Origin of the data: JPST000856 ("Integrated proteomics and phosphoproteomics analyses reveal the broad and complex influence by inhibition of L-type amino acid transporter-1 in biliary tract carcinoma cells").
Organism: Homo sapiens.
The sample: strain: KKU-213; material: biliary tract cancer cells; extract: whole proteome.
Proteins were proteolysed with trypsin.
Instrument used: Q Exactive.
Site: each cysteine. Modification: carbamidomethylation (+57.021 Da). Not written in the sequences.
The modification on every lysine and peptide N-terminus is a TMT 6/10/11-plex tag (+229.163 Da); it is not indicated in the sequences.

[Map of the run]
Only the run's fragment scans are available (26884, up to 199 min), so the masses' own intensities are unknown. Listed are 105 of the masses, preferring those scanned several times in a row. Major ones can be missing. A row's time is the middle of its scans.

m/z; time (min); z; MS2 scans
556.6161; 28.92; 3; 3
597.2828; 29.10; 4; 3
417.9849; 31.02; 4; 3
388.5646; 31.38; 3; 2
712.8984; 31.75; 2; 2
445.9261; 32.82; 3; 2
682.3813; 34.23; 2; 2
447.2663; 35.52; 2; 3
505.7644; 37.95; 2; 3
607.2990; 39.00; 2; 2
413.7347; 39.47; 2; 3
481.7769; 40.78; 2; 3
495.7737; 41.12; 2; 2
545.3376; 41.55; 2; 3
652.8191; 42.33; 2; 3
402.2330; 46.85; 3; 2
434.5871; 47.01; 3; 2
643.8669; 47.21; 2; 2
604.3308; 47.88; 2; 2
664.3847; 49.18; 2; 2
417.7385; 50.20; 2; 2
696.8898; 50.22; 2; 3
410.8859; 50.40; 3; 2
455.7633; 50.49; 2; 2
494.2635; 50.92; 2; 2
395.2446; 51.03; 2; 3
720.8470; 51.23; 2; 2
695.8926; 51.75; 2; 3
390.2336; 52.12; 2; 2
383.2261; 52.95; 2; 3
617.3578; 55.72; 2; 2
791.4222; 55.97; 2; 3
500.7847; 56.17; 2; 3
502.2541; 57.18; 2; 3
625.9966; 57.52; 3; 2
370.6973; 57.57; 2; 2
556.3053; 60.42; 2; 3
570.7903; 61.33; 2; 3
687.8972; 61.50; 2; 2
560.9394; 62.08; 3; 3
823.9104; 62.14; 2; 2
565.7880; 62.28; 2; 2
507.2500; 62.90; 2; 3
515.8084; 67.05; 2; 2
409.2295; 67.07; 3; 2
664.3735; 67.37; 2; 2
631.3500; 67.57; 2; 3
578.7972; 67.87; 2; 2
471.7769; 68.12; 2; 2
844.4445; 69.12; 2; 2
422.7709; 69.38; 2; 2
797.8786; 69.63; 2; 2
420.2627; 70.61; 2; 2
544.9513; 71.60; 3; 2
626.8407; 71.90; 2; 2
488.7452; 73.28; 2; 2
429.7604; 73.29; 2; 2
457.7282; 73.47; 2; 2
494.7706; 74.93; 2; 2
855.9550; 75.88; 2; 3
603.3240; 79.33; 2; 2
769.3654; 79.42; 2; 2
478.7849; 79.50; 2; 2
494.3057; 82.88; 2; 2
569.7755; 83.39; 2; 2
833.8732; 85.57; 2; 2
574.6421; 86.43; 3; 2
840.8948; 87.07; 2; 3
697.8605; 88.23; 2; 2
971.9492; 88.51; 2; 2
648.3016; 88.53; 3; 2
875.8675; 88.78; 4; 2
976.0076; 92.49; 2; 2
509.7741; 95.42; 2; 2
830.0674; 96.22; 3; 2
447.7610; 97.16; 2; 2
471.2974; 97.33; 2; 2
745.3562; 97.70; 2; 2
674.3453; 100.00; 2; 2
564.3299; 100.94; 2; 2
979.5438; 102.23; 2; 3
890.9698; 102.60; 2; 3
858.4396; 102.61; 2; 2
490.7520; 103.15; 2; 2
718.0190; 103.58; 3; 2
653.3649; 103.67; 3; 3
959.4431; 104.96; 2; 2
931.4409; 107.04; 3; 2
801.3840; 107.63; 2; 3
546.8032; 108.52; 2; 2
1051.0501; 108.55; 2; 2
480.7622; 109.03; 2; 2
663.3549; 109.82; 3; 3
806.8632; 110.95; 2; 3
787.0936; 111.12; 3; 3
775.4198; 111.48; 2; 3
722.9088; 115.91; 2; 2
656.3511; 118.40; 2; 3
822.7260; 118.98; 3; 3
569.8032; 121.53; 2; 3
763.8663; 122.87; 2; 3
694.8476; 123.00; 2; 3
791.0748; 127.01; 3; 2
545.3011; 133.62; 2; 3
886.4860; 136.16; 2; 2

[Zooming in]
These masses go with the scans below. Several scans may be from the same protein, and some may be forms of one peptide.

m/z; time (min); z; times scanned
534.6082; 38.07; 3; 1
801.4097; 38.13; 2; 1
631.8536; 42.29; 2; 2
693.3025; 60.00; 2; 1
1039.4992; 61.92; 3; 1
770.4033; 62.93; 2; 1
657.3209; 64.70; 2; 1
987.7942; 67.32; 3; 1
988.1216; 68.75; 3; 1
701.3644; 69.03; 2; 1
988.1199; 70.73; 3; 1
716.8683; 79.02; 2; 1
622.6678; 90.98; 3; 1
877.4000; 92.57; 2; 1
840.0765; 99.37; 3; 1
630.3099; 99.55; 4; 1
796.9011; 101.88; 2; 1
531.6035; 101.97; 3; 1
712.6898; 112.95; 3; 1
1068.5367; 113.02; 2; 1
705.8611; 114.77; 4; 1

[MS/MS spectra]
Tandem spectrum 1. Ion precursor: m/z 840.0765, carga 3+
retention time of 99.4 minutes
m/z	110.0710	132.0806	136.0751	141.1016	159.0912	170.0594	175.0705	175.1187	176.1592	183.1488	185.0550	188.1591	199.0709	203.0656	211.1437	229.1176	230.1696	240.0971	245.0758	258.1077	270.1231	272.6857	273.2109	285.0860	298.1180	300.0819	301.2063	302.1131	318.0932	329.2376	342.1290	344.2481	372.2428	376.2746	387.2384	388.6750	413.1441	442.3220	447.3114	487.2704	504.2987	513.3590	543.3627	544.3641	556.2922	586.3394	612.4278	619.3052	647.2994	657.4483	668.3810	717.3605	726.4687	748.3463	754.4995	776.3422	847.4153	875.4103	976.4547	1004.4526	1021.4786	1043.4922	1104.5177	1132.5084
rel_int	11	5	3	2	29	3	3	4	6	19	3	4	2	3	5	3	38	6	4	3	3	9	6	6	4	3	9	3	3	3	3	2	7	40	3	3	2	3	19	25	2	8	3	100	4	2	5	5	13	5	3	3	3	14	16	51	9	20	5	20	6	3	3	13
Peaks accounted for: 159.0912 -> W immonium, 175.0705 -> DS-CO internal, 183.1488 -> PI-CO internal, 185.0550 -> DS-H2O internal, 203.0656 -> DS internal, 211.1437 -> PI internal, 229.1176 -> EV internal, 230.1696 -> whole tag, 240.0971 -> EQ-H2O internal, 245.0758 -> DE internal, 258.1077 -> EQ internal, 272.6857 -> y3^2+, 273.2109 -> a1, 300.0819 -> DSD-H2O internal, 301.2063 -> b1, 302.1131 -> WD internal, 318.0932 -> DSD internal, 342.1290 -> DEP internal, 344.2481 -> a2, 372.2428 -> b2, 376.2746 -> y1, 447.3114 -> y2, 487.2704 -> b3, 544.3641 -> y3, 619.3052 -> a4, 647.2994 -> b4, 657.4483 -> y4, 748.3463 -> a5, 754.4995 -> y5, 776.3422 -> b5, 847.4153 -> a6, 875.4103 -> b6, 976.4547 -> a7, 1004.4526 -> b7, 1104.5177 -> a8, 1132.5084 -> b8
Possible identities:
  AADCEVEQWDSDEPIPAK, confident
From: Glyoxylate reductase/hydroxypyruvate reductase (GRHPR, Q9UBQ7)

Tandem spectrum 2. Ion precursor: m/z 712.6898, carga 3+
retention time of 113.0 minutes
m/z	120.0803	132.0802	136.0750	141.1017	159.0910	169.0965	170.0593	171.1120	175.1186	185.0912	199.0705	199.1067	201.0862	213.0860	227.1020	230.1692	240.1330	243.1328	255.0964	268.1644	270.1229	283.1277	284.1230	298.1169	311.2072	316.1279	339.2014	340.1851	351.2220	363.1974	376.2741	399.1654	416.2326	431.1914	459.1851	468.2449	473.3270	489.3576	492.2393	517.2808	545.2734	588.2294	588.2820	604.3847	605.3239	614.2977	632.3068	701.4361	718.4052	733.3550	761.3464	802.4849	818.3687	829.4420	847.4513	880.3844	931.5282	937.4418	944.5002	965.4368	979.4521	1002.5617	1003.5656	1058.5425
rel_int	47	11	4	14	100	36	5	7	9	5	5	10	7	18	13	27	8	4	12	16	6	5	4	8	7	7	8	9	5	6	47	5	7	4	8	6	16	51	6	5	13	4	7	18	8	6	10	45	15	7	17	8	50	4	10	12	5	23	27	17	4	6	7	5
Peaks accounted for: 120.0803 -> F immonium, 175.1186 -> y1, 230.1692 -> whole tag, 340.1851 -> PEL internal, 363.1974 -> y3, 416.2326 -> b2, 492.2393 -> y4, 517.2808 -> a3, 545.2734 -> b3, 605.3239 -> y5, 614.2977 -> b4-H2O, 632.3068 -> b4, 718.4052 -> y6, 733.3550 -> a5, 761.3464 -> b5, 818.3687 -> b6, 829.4420 -> y7-H2O, 847.4513 -> y7, 937.4418 -> a7, 944.5002 -> y8, 965.4368 -> b7, 1058.5425 -> y9
Possible identities:
  GEESEGFLNPELLETSR, probable
From: E3 ubiquitin-protein ligase RBBP6 (RBBP6, Q7Z6E9)

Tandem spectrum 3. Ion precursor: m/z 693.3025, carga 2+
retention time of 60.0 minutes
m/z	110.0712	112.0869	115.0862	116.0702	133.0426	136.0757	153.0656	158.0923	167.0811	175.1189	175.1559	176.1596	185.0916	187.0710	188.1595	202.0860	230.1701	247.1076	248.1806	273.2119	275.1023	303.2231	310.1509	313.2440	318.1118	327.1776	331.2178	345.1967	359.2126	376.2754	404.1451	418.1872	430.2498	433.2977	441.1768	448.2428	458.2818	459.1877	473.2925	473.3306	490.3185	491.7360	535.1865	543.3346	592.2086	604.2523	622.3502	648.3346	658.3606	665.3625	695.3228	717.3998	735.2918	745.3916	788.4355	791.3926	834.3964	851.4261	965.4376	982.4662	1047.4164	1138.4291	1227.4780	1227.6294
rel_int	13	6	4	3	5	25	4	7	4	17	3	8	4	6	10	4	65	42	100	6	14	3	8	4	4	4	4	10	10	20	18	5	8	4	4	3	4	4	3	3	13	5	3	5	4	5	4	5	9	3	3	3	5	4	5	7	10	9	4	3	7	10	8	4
Peaks accounted for: nothing assigned
Possible identities: unassigned

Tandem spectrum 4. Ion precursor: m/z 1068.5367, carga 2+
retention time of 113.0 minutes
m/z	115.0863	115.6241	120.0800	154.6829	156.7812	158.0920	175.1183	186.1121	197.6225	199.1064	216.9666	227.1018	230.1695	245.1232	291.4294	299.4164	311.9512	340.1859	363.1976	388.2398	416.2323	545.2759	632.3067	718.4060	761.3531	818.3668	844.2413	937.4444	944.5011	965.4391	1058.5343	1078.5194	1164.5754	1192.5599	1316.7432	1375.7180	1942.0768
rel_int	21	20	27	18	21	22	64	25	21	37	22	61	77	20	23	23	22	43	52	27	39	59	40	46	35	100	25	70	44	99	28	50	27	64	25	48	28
The same neutral mass as scan 2, in a different charge state and at about the same time. Recurring here: that scan's b5, b6, b7, y1, y3, y6, y8 and y9.
Peaks accounted for: 120.0800 -> F immonium, 158.0920 -> y1-NH3, 175.1183 -> y1, 199.1064 -> PE-CO internal, 227.1018 -> PE internal, 230.1695 -> whole tag, 245.1232 -> y2-NH3, 340.1859 -> PEL internal, 363.1976 -> y3, 388.2398 -> a2, 416.2323 -> b2, 545.2759 -> b3, 632.3067 -> b4, 718.4060 -> y6, 761.3531 -> b5, 818.3668 -> b6, 937.4444 -> a7, 944.5011 -> y8, 965.4391 -> b7, 1058.5343 -> y9, 1078.5194 -> b8, 1164.5754 -> a9, 1192.5599 -> b9, 1375.7180 -> y12
Possible identities:
  GEESEGFLNPELLETSR, confident
From: E3 ubiquitin-protein ligase RBBP6 (RBBP6, Q7Z6E9)

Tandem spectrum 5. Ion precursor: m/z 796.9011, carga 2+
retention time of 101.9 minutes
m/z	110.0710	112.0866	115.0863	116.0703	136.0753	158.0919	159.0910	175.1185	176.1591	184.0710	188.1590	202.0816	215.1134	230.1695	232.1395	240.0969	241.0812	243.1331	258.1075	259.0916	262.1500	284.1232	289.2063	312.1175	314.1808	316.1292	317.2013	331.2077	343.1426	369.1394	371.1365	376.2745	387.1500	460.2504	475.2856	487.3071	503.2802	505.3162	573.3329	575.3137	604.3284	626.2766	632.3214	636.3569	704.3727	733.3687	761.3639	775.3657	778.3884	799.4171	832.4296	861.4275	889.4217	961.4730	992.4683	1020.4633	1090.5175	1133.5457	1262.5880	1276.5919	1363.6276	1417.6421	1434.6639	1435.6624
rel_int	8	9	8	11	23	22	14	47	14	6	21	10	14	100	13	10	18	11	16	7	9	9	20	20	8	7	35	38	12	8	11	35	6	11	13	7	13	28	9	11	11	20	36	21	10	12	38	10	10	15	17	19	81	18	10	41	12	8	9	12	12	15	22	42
Peaks accounted for: 112.0866 -> R-NH3 immonium, 158.0919 -> y1-NH3, 159.0910 -> W immonium, 175.1185 -> y1, 215.1134 -> y2-NH3, 230.1695 -> whole tag, 232.1395 -> y2, 240.0969 -> EQ-H2O internal, 241.0812 -> EE-H2O internal, 243.1331 -> IE internal, 258.1075 -> EQ internal, 259.0916 -> EE internal, 289.2063 -> a1, 314.1808 -> y3-NH3, 316.1292 -> WE internal, 317.2013 -> b1, 331.2077 -> y3, 369.1394 -> EEQ-H2O internal, 387.1500 -> EEQ internal, 460.2504 -> y4, 475.2856 -> a2, 503.2802 -> b2, 573.3329 -> y5, 604.3284 -> a3, 632.3214 -> b3, 704.3727 -> y6, 733.3687 -> a4, 761.3639 -> b4, 832.4296 -> y7, 861.4275 -> a5, 889.4217 -> b5, 961.4730 -> y8, 992.4683 -> a6, 1020.4633 -> b6, 1090.5175 -> y9, 1133.5457 -> b7, 1262.5880 -> b8, 1276.5919 -> y10
Possible identities:
  SWEEQMIEVGR, confident
From: Transcription factor A, mitochondrial (TFAM, Q00059)

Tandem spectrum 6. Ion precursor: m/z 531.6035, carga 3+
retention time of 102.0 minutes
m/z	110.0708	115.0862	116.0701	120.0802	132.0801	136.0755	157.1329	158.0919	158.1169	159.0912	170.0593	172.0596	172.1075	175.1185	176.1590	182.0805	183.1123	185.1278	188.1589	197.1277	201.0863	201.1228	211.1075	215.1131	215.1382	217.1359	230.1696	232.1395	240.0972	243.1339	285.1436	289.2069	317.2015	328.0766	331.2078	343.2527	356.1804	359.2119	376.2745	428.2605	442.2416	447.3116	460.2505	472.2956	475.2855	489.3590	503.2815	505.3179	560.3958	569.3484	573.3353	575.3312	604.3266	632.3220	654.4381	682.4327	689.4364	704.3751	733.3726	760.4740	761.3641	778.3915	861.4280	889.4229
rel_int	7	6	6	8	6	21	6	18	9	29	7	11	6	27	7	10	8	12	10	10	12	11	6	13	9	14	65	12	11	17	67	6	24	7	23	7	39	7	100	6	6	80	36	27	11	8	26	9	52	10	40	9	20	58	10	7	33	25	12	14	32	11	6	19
The same neutral mass as scan 5, in a different charge state and at about the same time. Recurring here: scan 5's b4, b5, y1, y2, y3, y4, y5 and y6.
Peaks accounted for: 158.0919 -> y1-NH3, 159.0912 -> W immonium, 175.1185 -> y1, 215.1131 -> y2-NH3, 230.1696 -> whole tag, 232.1395 -> y2, 289.2069 -> a1, 317.2015 -> b1, 331.2078 -> y3, 442.2416 -> y4-H2O, 460.2505 -> y4, 475.2855 -> a2, 503.2815 -> b2, 573.3353 -> y5, 604.3266 -> a3, 632.3220 -> b3, 704.3751 -> y6, 733.3726 -> a4, 761.3641 -> b4, 861.4280 -> a5, 889.4229 -> b5
Possible identities:
  SWEEQMIEVGR, confident
From: Transcription factor A, mitochondrial (TFAM, Q00059)

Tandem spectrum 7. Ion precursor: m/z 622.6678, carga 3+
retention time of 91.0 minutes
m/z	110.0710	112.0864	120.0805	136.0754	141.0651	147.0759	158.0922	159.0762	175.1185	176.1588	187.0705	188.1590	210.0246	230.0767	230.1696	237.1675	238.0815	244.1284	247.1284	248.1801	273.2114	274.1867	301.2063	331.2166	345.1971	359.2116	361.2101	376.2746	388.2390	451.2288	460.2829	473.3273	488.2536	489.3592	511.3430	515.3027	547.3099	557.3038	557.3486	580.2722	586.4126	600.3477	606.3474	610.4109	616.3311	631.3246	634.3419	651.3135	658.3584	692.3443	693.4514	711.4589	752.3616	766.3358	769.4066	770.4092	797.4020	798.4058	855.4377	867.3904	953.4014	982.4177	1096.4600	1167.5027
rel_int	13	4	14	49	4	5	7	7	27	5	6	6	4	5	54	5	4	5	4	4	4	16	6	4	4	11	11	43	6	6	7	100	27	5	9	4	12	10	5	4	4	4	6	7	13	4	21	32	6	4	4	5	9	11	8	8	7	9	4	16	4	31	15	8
Peaks accounted for: 136.0754 -> Y immonium, 230.0767 -> DN internal, 230.1696 -> whole tag, 237.1675 -> y2^2+, 331.2166 -> a1, 359.2116 -> b1, 376.2746 -> y1, 473.3273 -> y2, 488.2536 -> b2, 586.4126 -> y3, 651.3135 -> b3, 752.3616 -> b4, 867.3904 -> b5, 982.4177 -> b6, 1096.4600 -> b7, 1167.5027 -> b8
Possible identities:
  EEYTDDNALIPK, confident
From: E3 ubiquitin-protein ligase RBBP6 (RBBP6, Q7Z6E9)

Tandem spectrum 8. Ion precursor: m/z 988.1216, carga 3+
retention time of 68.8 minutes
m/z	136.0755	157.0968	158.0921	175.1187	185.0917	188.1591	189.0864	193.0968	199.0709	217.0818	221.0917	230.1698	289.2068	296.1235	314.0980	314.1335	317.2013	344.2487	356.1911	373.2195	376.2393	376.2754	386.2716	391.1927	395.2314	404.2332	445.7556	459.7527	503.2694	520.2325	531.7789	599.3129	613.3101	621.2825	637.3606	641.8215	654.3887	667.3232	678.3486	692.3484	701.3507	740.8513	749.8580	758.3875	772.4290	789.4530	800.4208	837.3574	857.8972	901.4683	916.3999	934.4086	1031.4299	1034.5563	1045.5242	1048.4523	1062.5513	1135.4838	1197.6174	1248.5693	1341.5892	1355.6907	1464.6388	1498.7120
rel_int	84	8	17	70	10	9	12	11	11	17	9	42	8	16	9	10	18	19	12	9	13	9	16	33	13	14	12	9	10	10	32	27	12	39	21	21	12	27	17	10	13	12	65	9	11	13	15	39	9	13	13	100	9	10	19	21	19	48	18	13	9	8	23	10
Peaks accounted for: 136.0755 -> Y immonium, 157.0968 -> PS-CO internal, 158.0921 -> y1-NH3, 175.1187 -> y1, 185.0917 -> PS internal, 189.0864 -> TS internal, 193.0968 -> GY-CO internal, 199.0709 -> TN(+0.98)-H2O internal, 217.0818 -> TN(+0.98) internal, 221.0917 -> GY internal, 230.1698 -> whole tag, 296.1235 -> PSE-H2O internal, 314.1335 -> PSE internal, 386.2716 -> b1, 391.1927 -> y3, 459.7527 -> b6^2+, 503.2694 -> b7^2+, 520.2325 -> y4, 531.7789 -> b8^2+, 613.3101 -> b9^2+, 621.2825 -> y5, 637.3606 -> b4-NH3, 641.8215 -> b10^2+, 654.3887 -> b4, 692.3484 -> b11^2+, 740.8513 -> b12-H2O^2+, 749.8580 -> b12^2+, 800.4208 -> b5-NH3, 837.3574 -> y7, 857.8972 -> b14^2+, 901.4683 -> b6-NH3, 916.3999 -> y8-H2O, 934.4086 -> y8, 1031.4299 -> y9-NH3, 1034.5563 -> a8, 1045.5242 -> b8-NH3, 1048.4523 -> y9, 1062.5513 -> b8, 1135.4838 -> y10, 1248.5693 -> y11, 1464.6388 -> y13, 1498.7120 -> b12
Possible identities:
  RGPNYTSGYGTN(+0.98)SELSNPSETESER, confident
From: RNA-binding protein FXR1 (FXR1, P51114)

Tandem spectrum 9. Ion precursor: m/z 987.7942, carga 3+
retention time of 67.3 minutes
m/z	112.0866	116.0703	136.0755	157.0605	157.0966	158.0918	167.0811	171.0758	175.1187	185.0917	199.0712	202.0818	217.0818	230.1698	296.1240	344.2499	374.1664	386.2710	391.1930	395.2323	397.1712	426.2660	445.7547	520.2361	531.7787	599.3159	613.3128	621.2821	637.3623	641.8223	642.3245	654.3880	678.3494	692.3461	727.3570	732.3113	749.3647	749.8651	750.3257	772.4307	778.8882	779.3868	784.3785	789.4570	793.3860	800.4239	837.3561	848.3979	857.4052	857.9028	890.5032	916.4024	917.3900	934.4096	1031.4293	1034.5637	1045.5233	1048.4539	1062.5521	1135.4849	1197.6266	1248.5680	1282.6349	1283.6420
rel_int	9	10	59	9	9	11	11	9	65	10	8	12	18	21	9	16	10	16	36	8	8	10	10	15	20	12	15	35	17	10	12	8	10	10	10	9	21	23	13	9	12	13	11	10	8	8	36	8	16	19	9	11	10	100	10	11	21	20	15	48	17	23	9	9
Against scan 8, this peptide measures about 0.98 Da lighter. The peaks in common include scan 8's y3, y4, y5, y7, y8, y9, y10 and y11. Moved by the same mass, divided by the ion's charge: scan 8's b12^2+ to 749.3647, b14^2+ to 857.4052.
Peaks accounted for: 112.0866 -> R-NH3 immonium, 136.0755 -> Y immonium, 157.0966 -> PS-CO internal, 158.0918 -> y1-NH3, 167.0811 -> PS-H2O internal, 175.1187 -> y1, 185.0917 -> PS internal, 199.0712 -> SE-H2O internal, 202.0818 -> NS internal, 217.0818 -> SE internal, 230.1698 -> whole tag, 374.1664 -> y3-NH3, 386.2710 -> b1, 391.1930 -> y3, 426.2660 -> b2-NH3, 520.2361 -> y4, 531.7787 -> b8^2+, 613.3128 -> b9^2+, 621.2821 -> y5, 637.3623 -> b4-NH3, 641.8223 -> b10^2+, 642.3245 -> b10^2+ M+1, 654.3880 -> b4, 692.3461 -> b11^2+, 732.3113 -> y6-H2O, 749.3647 -> b12^2+, 749.8651 -> b12^2+ M+1, 750.3257 -> y6, 800.4239 -> b5-NH3, 837.3561 -> y7, 848.3979 -> b14-H2O^2+, 857.4052 -> b14^2+, 857.9028 -> b14^2+ M+1, 916.4024 -> y8-H2O, 917.3900 -> y8-NH3, 934.4096 -> y8, 1031.4293 -> y9-NH3, 1034.5637 -> a8, 1045.5233 -> b8-NH3, 1048.4539 -> y9, 1062.5521 -> b8, 1135.4849 -> y10, 1248.5680 -> y11, 1282.6349 -> b10, 1283.6420 -> b10 M+1
Possible identities:
  RGPNYTSGYGTNSELSNPSETESER, confident
From: RNA-binding protein FXR1 (FXR1, P51114)

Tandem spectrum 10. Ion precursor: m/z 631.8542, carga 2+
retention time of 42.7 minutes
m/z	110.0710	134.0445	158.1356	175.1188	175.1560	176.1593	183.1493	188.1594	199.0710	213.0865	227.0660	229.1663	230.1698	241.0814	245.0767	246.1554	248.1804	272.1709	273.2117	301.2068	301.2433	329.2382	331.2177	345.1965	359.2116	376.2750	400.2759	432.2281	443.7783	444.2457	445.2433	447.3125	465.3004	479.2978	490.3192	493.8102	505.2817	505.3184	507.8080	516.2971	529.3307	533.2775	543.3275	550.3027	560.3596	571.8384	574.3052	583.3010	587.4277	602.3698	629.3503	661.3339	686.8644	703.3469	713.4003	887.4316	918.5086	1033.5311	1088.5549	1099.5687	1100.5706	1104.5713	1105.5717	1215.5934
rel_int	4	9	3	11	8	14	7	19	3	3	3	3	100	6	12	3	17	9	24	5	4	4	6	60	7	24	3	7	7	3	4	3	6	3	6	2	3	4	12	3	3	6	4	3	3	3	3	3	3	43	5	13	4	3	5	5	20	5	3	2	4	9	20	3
Peaks accounted for: 230.1698 -> whole tag, 345.1965 -> b1, 376.2750 -> y1, 432.2281 -> b2, 505.2817 -> a3, 505.3184 -> y2, 533.2775 -> b3, 602.3698 -> y3, 661.3339 -> b4, 713.4003 -> y4-NH3, 887.4316 -> b6, 918.5086 -> y6
Possible identities:
  N(+0.98)STQPEK, confident
From: E3 ubiquitin-protein ligase RBBP6 (RBBP6, Q7Z6E9)

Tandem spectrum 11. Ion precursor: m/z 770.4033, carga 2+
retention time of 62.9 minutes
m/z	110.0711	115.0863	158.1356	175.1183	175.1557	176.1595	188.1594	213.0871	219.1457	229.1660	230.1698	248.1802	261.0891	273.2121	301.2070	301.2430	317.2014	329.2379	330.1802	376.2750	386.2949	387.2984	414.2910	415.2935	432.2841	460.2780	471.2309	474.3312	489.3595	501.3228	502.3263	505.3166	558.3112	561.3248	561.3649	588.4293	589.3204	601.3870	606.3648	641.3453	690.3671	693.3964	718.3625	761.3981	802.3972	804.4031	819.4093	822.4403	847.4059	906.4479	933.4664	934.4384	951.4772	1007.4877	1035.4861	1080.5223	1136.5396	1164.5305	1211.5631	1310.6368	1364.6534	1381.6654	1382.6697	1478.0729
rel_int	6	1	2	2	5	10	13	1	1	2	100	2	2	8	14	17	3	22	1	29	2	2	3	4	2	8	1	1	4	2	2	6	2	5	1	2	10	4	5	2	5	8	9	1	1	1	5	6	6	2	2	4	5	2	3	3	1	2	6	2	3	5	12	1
Peaks accounted for: 230.1698 -> whole tag, 301.2430 -> a1, 329.2379 -> b1, 376.2750 -> y1, 432.2841 -> a2, 460.2780 -> b2, 505.3166 -> y2, 561.3248 -> a3, 589.3204 -> b3, 606.3648 -> y3, 690.3671 -> a4, 693.3964 -> y4, 718.3625 -> b4, 761.3981 -> parent-H2O^2+, 819.4093 -> a5, 822.4403 -> y5, 847.4059 -> b5, 906.4479 -> a6, 933.4664 -> y6-H2O, 934.4384 -> b6, 951.4772 -> y6, 1007.4877 -> a7, 1035.4861 -> b7, 1080.5223 -> y7, 1136.5396 -> a8, 1164.5305 -> b8, 1211.5631 -> y8
Possible identities:
  VMEEESTEK, confident
From: La-related protein 7 (LARP7, Q4G0J3)

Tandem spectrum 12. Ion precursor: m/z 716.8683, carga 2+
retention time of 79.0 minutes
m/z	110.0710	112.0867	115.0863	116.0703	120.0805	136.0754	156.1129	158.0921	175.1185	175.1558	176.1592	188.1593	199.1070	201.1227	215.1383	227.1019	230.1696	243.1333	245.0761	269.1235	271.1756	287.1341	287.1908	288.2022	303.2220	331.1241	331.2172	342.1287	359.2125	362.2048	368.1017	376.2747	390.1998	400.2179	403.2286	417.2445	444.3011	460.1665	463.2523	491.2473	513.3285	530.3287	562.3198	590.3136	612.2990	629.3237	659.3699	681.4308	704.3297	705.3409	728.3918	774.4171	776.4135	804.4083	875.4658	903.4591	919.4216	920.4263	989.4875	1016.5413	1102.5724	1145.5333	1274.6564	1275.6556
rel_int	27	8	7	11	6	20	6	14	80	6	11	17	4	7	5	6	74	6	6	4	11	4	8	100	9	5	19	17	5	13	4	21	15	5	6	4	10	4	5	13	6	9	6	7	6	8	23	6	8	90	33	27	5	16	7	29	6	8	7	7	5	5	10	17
Peaks accounted for: 112.0867 -> R-NH3 immonium, 158.0921 -> y1-NH3, 175.1185 -> y1, 199.1070 -> PE-CO internal, 201.1227 -> TV internal, 227.1019 -> PE internal, 230.1696 -> whole tag, 245.0761 -> ED internal, 271.1756 -> y2-NH3, 288.2022 -> y2, 342.1287 -> PED internal, 362.2048 -> a1, 390.1998 -> b1, 403.2286 -> y3, 463.2523 -> a2, 491.2473 -> b2, 562.3198 -> a3, 590.3136 -> b3, 612.2990 -> y5-NH3, 629.3237 -> y5, 705.3409 -> b4, 728.3918 -> y6, 776.4135 -> a5, 804.4083 -> b5, 1145.5333 -> b8
Possible identities:
  CTVDVPEDLR, confident
From: RNA-binding protein FXR1 (FXR1, P51114)

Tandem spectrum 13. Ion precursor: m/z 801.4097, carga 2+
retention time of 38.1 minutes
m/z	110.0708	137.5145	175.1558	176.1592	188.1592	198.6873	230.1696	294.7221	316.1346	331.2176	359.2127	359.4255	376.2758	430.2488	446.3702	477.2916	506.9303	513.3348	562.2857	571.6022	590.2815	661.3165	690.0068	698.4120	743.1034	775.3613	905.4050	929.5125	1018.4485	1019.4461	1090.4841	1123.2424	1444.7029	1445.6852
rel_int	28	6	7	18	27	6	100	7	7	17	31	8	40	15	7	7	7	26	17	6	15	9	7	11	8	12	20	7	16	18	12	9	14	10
Peaks accounted for: 110.0708 -> H immonium, 230.1696 -> whole tag, 331.2176 -> a1, 359.2127 -> b1, 376.2758 -> y1, 430.2488 -> b2, 513.3348 -> y2, 562.2857 -> a3, 590.2815 -> b3, 661.3165 -> b4, 698.4120 -> y4, 775.3613 -> b5, 1018.4485 -> b7, 1019.4461 -> b7 M+1
Possible identities:
  EACANENAHK, confident
From: RNA-binding protein FXR1 (FXR1, P51114)

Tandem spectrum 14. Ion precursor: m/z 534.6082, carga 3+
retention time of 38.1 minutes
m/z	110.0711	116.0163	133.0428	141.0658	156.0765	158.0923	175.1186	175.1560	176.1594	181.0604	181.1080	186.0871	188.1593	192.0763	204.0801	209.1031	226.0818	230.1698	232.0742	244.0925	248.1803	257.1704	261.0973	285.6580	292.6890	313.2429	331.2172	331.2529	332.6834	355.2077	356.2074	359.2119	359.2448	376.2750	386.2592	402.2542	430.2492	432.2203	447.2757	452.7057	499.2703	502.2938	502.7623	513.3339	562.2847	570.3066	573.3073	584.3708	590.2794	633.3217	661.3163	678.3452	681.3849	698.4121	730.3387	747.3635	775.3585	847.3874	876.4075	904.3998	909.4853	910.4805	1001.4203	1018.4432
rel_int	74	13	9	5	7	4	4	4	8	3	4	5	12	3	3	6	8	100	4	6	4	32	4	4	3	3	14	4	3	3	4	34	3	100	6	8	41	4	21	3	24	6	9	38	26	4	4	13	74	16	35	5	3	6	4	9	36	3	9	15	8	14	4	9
Same neutral mass as scan 13, at another charge and at about the same time. The peaks in common include that scan's b2, b3, b4, b5, b7, y1, y2 and y4.
Peaks accounted for: 110.0711 -> H immonium, 133.0428 -> C(cam) immonium, 158.0923 -> AN-CO internal, 181.1080 -> AH-CO internal, 186.0871 -> AN internal, 204.0801 -> AC-CO internal, 209.1031 -> AH internal, 226.0818 -> NE-H2O internal, 230.1698 -> whole tag, 232.0742 -> AC internal, 244.0925 -> NE internal, 257.1704 -> y2^2+, 292.6890 -> y3^2+, 331.2172 -> a1, 359.2119 -> b1, 359.2448 -> y1-NH3, 376.2750 -> y1, 402.2542 -> a2, 430.2492 -> b2, 513.3339 -> y2, 562.2847 -> a3, 584.3708 -> y3, 590.2794 -> b3, 633.3217 -> a4, 661.3163 -> b4, 681.3849 -> y4-NH3, 698.4121 -> y4, 747.3635 -> a5, 775.3585 -> b5, 876.4075 -> a6, 904.3998 -> b6, 1001.4203 -> b7-NH3, 1018.4432 -> b7
Possible identities:
  EACANENAHK, confident
From: RNA-binding protein FXR1 (FXR1, P51114)

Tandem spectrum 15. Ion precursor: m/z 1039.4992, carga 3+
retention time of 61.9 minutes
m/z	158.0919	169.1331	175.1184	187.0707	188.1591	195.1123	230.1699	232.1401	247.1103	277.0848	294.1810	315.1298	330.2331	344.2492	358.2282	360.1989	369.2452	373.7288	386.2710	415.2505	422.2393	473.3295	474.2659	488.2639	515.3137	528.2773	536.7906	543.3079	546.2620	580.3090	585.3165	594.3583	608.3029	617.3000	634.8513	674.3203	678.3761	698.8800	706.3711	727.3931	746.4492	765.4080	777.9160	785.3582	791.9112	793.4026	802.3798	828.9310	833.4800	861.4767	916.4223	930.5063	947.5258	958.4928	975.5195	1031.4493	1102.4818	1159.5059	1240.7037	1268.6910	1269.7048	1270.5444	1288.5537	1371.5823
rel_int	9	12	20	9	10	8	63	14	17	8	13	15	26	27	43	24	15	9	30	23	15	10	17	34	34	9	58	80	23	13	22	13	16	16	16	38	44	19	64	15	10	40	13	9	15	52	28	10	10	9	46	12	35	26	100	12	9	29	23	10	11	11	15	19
Peaks accounted for: nothing assigned
Possible identities: no peptide assigned

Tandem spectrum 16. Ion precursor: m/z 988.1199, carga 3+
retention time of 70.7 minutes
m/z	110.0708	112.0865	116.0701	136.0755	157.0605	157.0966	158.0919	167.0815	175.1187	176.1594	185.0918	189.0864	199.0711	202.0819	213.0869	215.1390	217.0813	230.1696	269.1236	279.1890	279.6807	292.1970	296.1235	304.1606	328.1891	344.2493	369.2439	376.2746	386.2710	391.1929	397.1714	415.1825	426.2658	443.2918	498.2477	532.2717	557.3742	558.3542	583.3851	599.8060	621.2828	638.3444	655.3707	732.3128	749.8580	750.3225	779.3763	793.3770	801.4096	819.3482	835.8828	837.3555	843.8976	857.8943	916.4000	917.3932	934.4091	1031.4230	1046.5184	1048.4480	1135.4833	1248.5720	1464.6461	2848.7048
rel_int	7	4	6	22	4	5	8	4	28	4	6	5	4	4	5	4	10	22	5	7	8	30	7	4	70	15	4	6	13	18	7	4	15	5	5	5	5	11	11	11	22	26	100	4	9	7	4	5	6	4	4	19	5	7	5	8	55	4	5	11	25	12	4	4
Same precursor as scan 8, but 2 min later. A modification may sit on another residue here, which would move the fragments between the two sites. Shared peaks include that scan's y3, y5, y7, y8, y9, y10, y11 and y13.
Peaks accounted for: 112.0865 -> R-NH3 immonium, 136.0755 -> Y immonium, 157.0966 -> PS-CO internal, 158.0919 -> y1-NH3, 167.0815 -> PS-H2O internal, 175.1187 -> y1, 185.0918 -> PS internal, 189.0864 -> TS internal, 199.0711 -> SE-H2O internal, 202.0819 -> NS internal, 213.0869 -> PN(+0.98) internal, 217.0813 -> SE internal, 230.1696 -> whole tag, 304.1606 -> y2, 328.1891 -> b4^2+, 386.2710 -> b1, 391.1929 -> y3, 415.1825 -> PSET internal, 426.2658 -> b2-NH3, 443.2918 -> b2, 532.2717 -> b8^2+, 621.2828 -> y5, 638.3444 -> b4-NH3, 655.3707 -> b4, 732.3128 -> y6-H2O, 749.8580 -> b12^2+, 750.3225 -> y6, 793.3770 -> b13^2+, 801.4096 -> b5-NH3, 819.3482 -> y7-H2O, 837.3555 -> y7, 857.8943 -> b14^2+, 916.4000 -> y8-H2O, 934.4091 -> y8, 1031.4230 -> y9-NH3, 1048.4480 -> y9, 1135.4833 -> y10, 1248.5720 -> y11, 1464.6461 -> y13
Possible identities:
  RGPN(+0.98)YTSGYGTNSELSNPSETESER, confident
From: RNA-binding protein FXR1 (FXR1, P51114)

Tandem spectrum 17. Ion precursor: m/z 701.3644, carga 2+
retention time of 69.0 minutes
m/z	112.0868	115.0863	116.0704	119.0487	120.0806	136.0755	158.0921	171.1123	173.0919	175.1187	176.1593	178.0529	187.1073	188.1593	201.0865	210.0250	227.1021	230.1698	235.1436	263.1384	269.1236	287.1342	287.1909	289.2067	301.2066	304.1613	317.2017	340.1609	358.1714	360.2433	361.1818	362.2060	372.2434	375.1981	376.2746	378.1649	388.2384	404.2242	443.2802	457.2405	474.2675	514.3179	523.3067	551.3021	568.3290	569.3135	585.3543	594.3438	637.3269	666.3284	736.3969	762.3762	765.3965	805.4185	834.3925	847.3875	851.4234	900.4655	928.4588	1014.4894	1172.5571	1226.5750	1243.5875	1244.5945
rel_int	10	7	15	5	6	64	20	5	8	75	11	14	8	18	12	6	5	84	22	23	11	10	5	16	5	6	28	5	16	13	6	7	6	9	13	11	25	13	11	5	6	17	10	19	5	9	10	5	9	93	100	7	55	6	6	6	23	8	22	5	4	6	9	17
Peaks accounted for: 112.0868 -> R-NH3 immonium, 136.0755 -> Y immonium, 158.0921 -> y1-NH3, 171.1123 -> VA internal, 173.0919 -> AE-CO internal, 175.1187 -> y1, 201.0865 -> AE internal, 230.1698 -> whole tag, 235.1436 -> VY-CO internal, 263.1384 -> VY internal, 287.1342 -> y2-NH3, 289.2067 -> a1, 304.1613 -> y2, 317.2017 -> b1, 358.1714 -> y3-NH3, 360.2433 -> a2, 362.2060 -> VYV internal, 375.1981 -> y3, 378.1649 -> YN(+0.98)V internal, 388.2384 -> b2, 457.2405 -> y4-NH3, 474.2675 -> y4, 523.3067 -> a3, 551.3021 -> b3, 637.3269 -> y5, 666.3284 -> b4, 736.3969 -> y6, 765.3965 -> b5, 834.3925 -> y7-NH3, 851.4234 -> y7, 900.4655 -> a6, 928.4588 -> b6, 1014.4894 -> y8
Possible identities:
  SAYN(+0.98)VYVAER, confident
From: Transcription factor A, mitochondrial (TFAM, Q00059)

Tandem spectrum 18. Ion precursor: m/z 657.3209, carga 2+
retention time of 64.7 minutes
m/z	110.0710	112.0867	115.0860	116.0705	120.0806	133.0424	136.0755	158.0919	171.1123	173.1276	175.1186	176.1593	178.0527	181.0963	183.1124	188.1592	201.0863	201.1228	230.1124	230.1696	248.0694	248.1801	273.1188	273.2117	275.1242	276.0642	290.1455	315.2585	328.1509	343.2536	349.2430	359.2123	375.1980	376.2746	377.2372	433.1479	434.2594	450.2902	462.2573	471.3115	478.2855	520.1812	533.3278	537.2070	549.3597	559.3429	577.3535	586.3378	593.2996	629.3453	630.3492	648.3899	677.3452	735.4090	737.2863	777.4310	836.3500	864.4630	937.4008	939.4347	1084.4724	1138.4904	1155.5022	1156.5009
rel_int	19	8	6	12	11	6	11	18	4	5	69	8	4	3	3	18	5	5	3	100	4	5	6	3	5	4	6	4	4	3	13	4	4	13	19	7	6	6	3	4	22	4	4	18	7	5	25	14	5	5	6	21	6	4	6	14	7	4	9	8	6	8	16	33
Peaks accounted for: 112.0867 -> R-NH3 immonium, 120.0806 -> F immonium, 133.0424 -> C(cam) immonium, 158.0919 -> y1-NH3, 171.1123 -> VA internal, 173.1276 -> TV-CO internal, 175.1186 -> y1, 183.1124 -> TV-H2O internal, 201.0863 -> AE internal, 201.1228 -> TV internal, 230.1696 -> whole tag, 248.0694 -> SC internal, 273.1188 -> y2-NH3, 276.0642 -> CD internal, 290.1455 -> y2, 349.2430 -> a1, 377.2372 -> b1, 433.1479 -> y3-NH3, 450.2902 -> a2, 478.2855 -> b2, 520.1812 -> y4-NH3, 537.2070 -> y4, 549.3597 -> a3, 559.3429 -> b3-H2O, 577.3535 -> b3, 648.3899 -> b4, 737.2863 -> y6, 777.4310 -> b5, 836.3500 -> y7, 864.4630 -> b6, 937.4008 -> y8
Possible identities:
  FTVAESCDR, confident
From: Transducin-like enhancer protein 3 (TLE3, Q04726)

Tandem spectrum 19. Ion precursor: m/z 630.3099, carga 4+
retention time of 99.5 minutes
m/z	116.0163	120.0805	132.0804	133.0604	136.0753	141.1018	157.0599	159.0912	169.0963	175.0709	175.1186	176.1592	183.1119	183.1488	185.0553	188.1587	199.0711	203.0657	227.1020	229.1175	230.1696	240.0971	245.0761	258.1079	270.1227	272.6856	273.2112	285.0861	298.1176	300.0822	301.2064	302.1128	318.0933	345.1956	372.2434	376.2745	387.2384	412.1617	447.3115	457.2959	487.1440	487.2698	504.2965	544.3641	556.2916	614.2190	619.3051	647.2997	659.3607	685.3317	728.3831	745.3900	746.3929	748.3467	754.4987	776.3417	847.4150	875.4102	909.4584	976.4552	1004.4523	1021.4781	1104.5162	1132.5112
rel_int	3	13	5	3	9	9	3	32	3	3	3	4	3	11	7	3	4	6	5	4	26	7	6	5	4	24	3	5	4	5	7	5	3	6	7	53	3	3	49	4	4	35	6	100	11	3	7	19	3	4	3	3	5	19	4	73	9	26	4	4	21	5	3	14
Same neutral mass as scan 1, at another charge and at about the same time. The peaks in common include that scan's b6, b7, b8, y1, y2, y3, y3^2+ and y5.
Peaks accounted for: 141.1018 -> PA-CO internal, 159.0912 -> W immonium, 169.0963 -> PA internal, 175.0709 -> DS-CO internal, 185.0553 -> DS-H2O internal, 203.0657 -> DS internal, 227.1020 -> EP internal, 229.1175 -> EV internal, 230.1696 -> whole tag, 240.0971 -> EQ-H2O internal, 245.0761 -> DE internal, 258.1079 -> EQ internal, 272.6856 -> y3^2+, 273.2112 -> a1, 300.0822 -> DSD-H2O internal, 301.2064 -> b1, 302.1128 -> WD internal, 318.0933 -> DSD internal, 372.2434 -> b2, 376.2745 -> y1, 447.3115 -> y2, 487.2698 -> b3, 544.3641 -> y3, 619.3051 -> a4, 647.2997 -> b4, 748.3467 -> a5, 754.4987 -> y5, 776.3417 -> b5, 847.4150 -> a6, 875.4102 -> b6, 976.4552 -> a7, 1004.4523 -> b7, 1104.5162 -> a8, 1132.5112 -> b8
Possible identities:
  AADCEVEQWDSDEPIPAK, confident
From: Glyoxylate reductase/hydroxypyruvate reductase (GRHPR, Q9UBQ7)

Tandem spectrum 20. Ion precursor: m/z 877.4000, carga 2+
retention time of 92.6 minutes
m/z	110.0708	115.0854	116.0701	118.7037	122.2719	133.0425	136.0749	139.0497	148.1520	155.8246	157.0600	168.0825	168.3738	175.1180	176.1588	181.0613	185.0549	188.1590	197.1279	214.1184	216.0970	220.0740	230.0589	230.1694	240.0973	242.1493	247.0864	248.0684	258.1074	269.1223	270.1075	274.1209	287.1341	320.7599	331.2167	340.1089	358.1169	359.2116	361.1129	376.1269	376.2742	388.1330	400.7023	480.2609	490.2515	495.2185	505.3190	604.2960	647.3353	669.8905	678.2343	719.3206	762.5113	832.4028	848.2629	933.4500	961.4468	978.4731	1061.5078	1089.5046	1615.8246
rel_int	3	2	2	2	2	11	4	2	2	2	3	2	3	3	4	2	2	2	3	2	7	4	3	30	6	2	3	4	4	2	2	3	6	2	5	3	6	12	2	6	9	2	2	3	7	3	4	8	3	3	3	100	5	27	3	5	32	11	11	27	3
Peaks accounted for: 133.0425 -> C(cam) immonium, 216.0970 -> SQ internal, 220.0740 -> CS-CO internal, 230.0589 -> CS-H2O internal, 230.1694 -> whole tag, 240.0973 -> EQ-H2O internal, 242.1493 -> QI internal, 248.0684 -> CS internal, 258.1074 -> EQ internal, 274.1209 -> IC internal, 287.1341 -> y3-H2O, 331.2167 -> a1, 358.1169 -> CSQ-H2O internal, 359.2116 -> b1, 376.1269 -> CSQ internal, 490.2515 -> b2, 604.2960 -> b3, 719.3206 -> b4, 832.4028 -> b5, 933.4500 -> a6, 961.4468 -> b6, 1061.5078 -> a7, 1089.5046 -> b7
Possible identities:
  EMNDIEQICSQAS, confident
From: Xaa-Pro aminopeptidase 3 (XPNPEP3, Q9NQH7)

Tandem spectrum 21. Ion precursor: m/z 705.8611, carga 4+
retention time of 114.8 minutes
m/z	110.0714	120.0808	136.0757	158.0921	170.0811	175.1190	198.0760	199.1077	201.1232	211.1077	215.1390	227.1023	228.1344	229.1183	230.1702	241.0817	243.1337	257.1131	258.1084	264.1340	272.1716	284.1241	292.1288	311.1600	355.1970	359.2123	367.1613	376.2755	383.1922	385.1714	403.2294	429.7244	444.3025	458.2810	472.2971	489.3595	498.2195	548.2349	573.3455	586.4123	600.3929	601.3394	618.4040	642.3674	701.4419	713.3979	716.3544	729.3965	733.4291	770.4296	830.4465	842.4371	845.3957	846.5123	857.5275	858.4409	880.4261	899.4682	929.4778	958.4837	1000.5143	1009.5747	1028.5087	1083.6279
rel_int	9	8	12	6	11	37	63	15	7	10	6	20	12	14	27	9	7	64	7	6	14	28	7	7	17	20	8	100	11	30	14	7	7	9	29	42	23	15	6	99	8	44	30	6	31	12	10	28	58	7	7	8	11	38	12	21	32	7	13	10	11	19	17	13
Peaks accounted for: 110.0714 -> H immonium, 158.0921 -> y1-NH3, 175.1190 -> y1, 230.1702 -> whole tag, 359.2123 -> b1, 403.2294 -> y3, 444.3025 -> a2, 472.2971 -> b2, 573.3455 -> a3, 601.3394 -> b3, 729.3965 -> b4, 830.4465 -> a5, 858.4409 -> b5, 880.4261 -> y7, 929.4778 -> b6, 1000.5143 -> b7
Possible identities:
  EIEQEAAVELSQLRDPQHDLDR, probable
From: Cytochrome b-c1 complex subunit Rieske, mitochondrial (UQCRFS1, P47985)

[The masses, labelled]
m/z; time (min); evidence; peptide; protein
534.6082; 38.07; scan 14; EACANENAHK; FXR1
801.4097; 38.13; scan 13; EACANENAHK; FXR1
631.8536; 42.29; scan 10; N(+0.98)STQPEK; RBBP6
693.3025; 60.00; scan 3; unlabelled; -
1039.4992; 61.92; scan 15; unlabelled; -
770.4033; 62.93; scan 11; VMEEESTEK; LARP7
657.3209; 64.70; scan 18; FTVAESCDR; TLE3
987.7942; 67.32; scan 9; RGPNYTSGYGTNSELSNPSETESER; FXR1
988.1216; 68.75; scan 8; RGPNYTSGYGTN(+0.98)SELSNPSETESER; FXR1
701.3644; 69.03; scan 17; SAYN(+0.98)VYVAER; TFAM
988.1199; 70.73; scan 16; RGPN(+0.98)YTSGYGTNSELSNPSETESER; FXR1
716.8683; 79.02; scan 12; CTVDVPEDLR; FXR1
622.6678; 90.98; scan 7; EEYTDDNALIPK; RBBP6
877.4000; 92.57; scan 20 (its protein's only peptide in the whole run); EMNDIEQICSQAS; XPNPEP3 (rests on one peptide)
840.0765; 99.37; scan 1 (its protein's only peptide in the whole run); AADCEVEQWDSDEPIPAK; GRHPR (rests on one peptide)
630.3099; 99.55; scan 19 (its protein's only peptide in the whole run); AADCEVEQWDSDEPIPAK; GRHPR (rests on one peptide)
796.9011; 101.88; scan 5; SWEEQMIEVGR; TFAM
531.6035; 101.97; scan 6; SWEEQMIEVGR; TFAM
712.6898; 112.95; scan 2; GEESEGFLNPELLETSR; RBBP6
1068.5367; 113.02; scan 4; GEESEGFLNPELLETSR; RBBP6
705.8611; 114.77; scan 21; EIEQEAAVELSQLRDPQHDLDR; UQCRFS1

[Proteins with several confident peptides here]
- Scans 2, 4, 7 and 10: 3 peptides of E3 ubiquitin-protein ligase RBBP6 (RBBP6, Q7Z6E9). These scans cover residues 55-66, 942-958 and 1421-1427 of its 1792 residues.
- Scans 5, 6 and 17: 2 peptides of Transcription factor A, mitochondrial (TFAM, Q00059). These scans cover residues 160-169 and 217-227 of its 246 residues.
- Scans 8, 9, 12, 13, 14 and 16: 3 peptides of RNA-binding protein FXR1 (FXR1, P51114). These scans cover residues 129-148 and 391-415 of its 621 residues.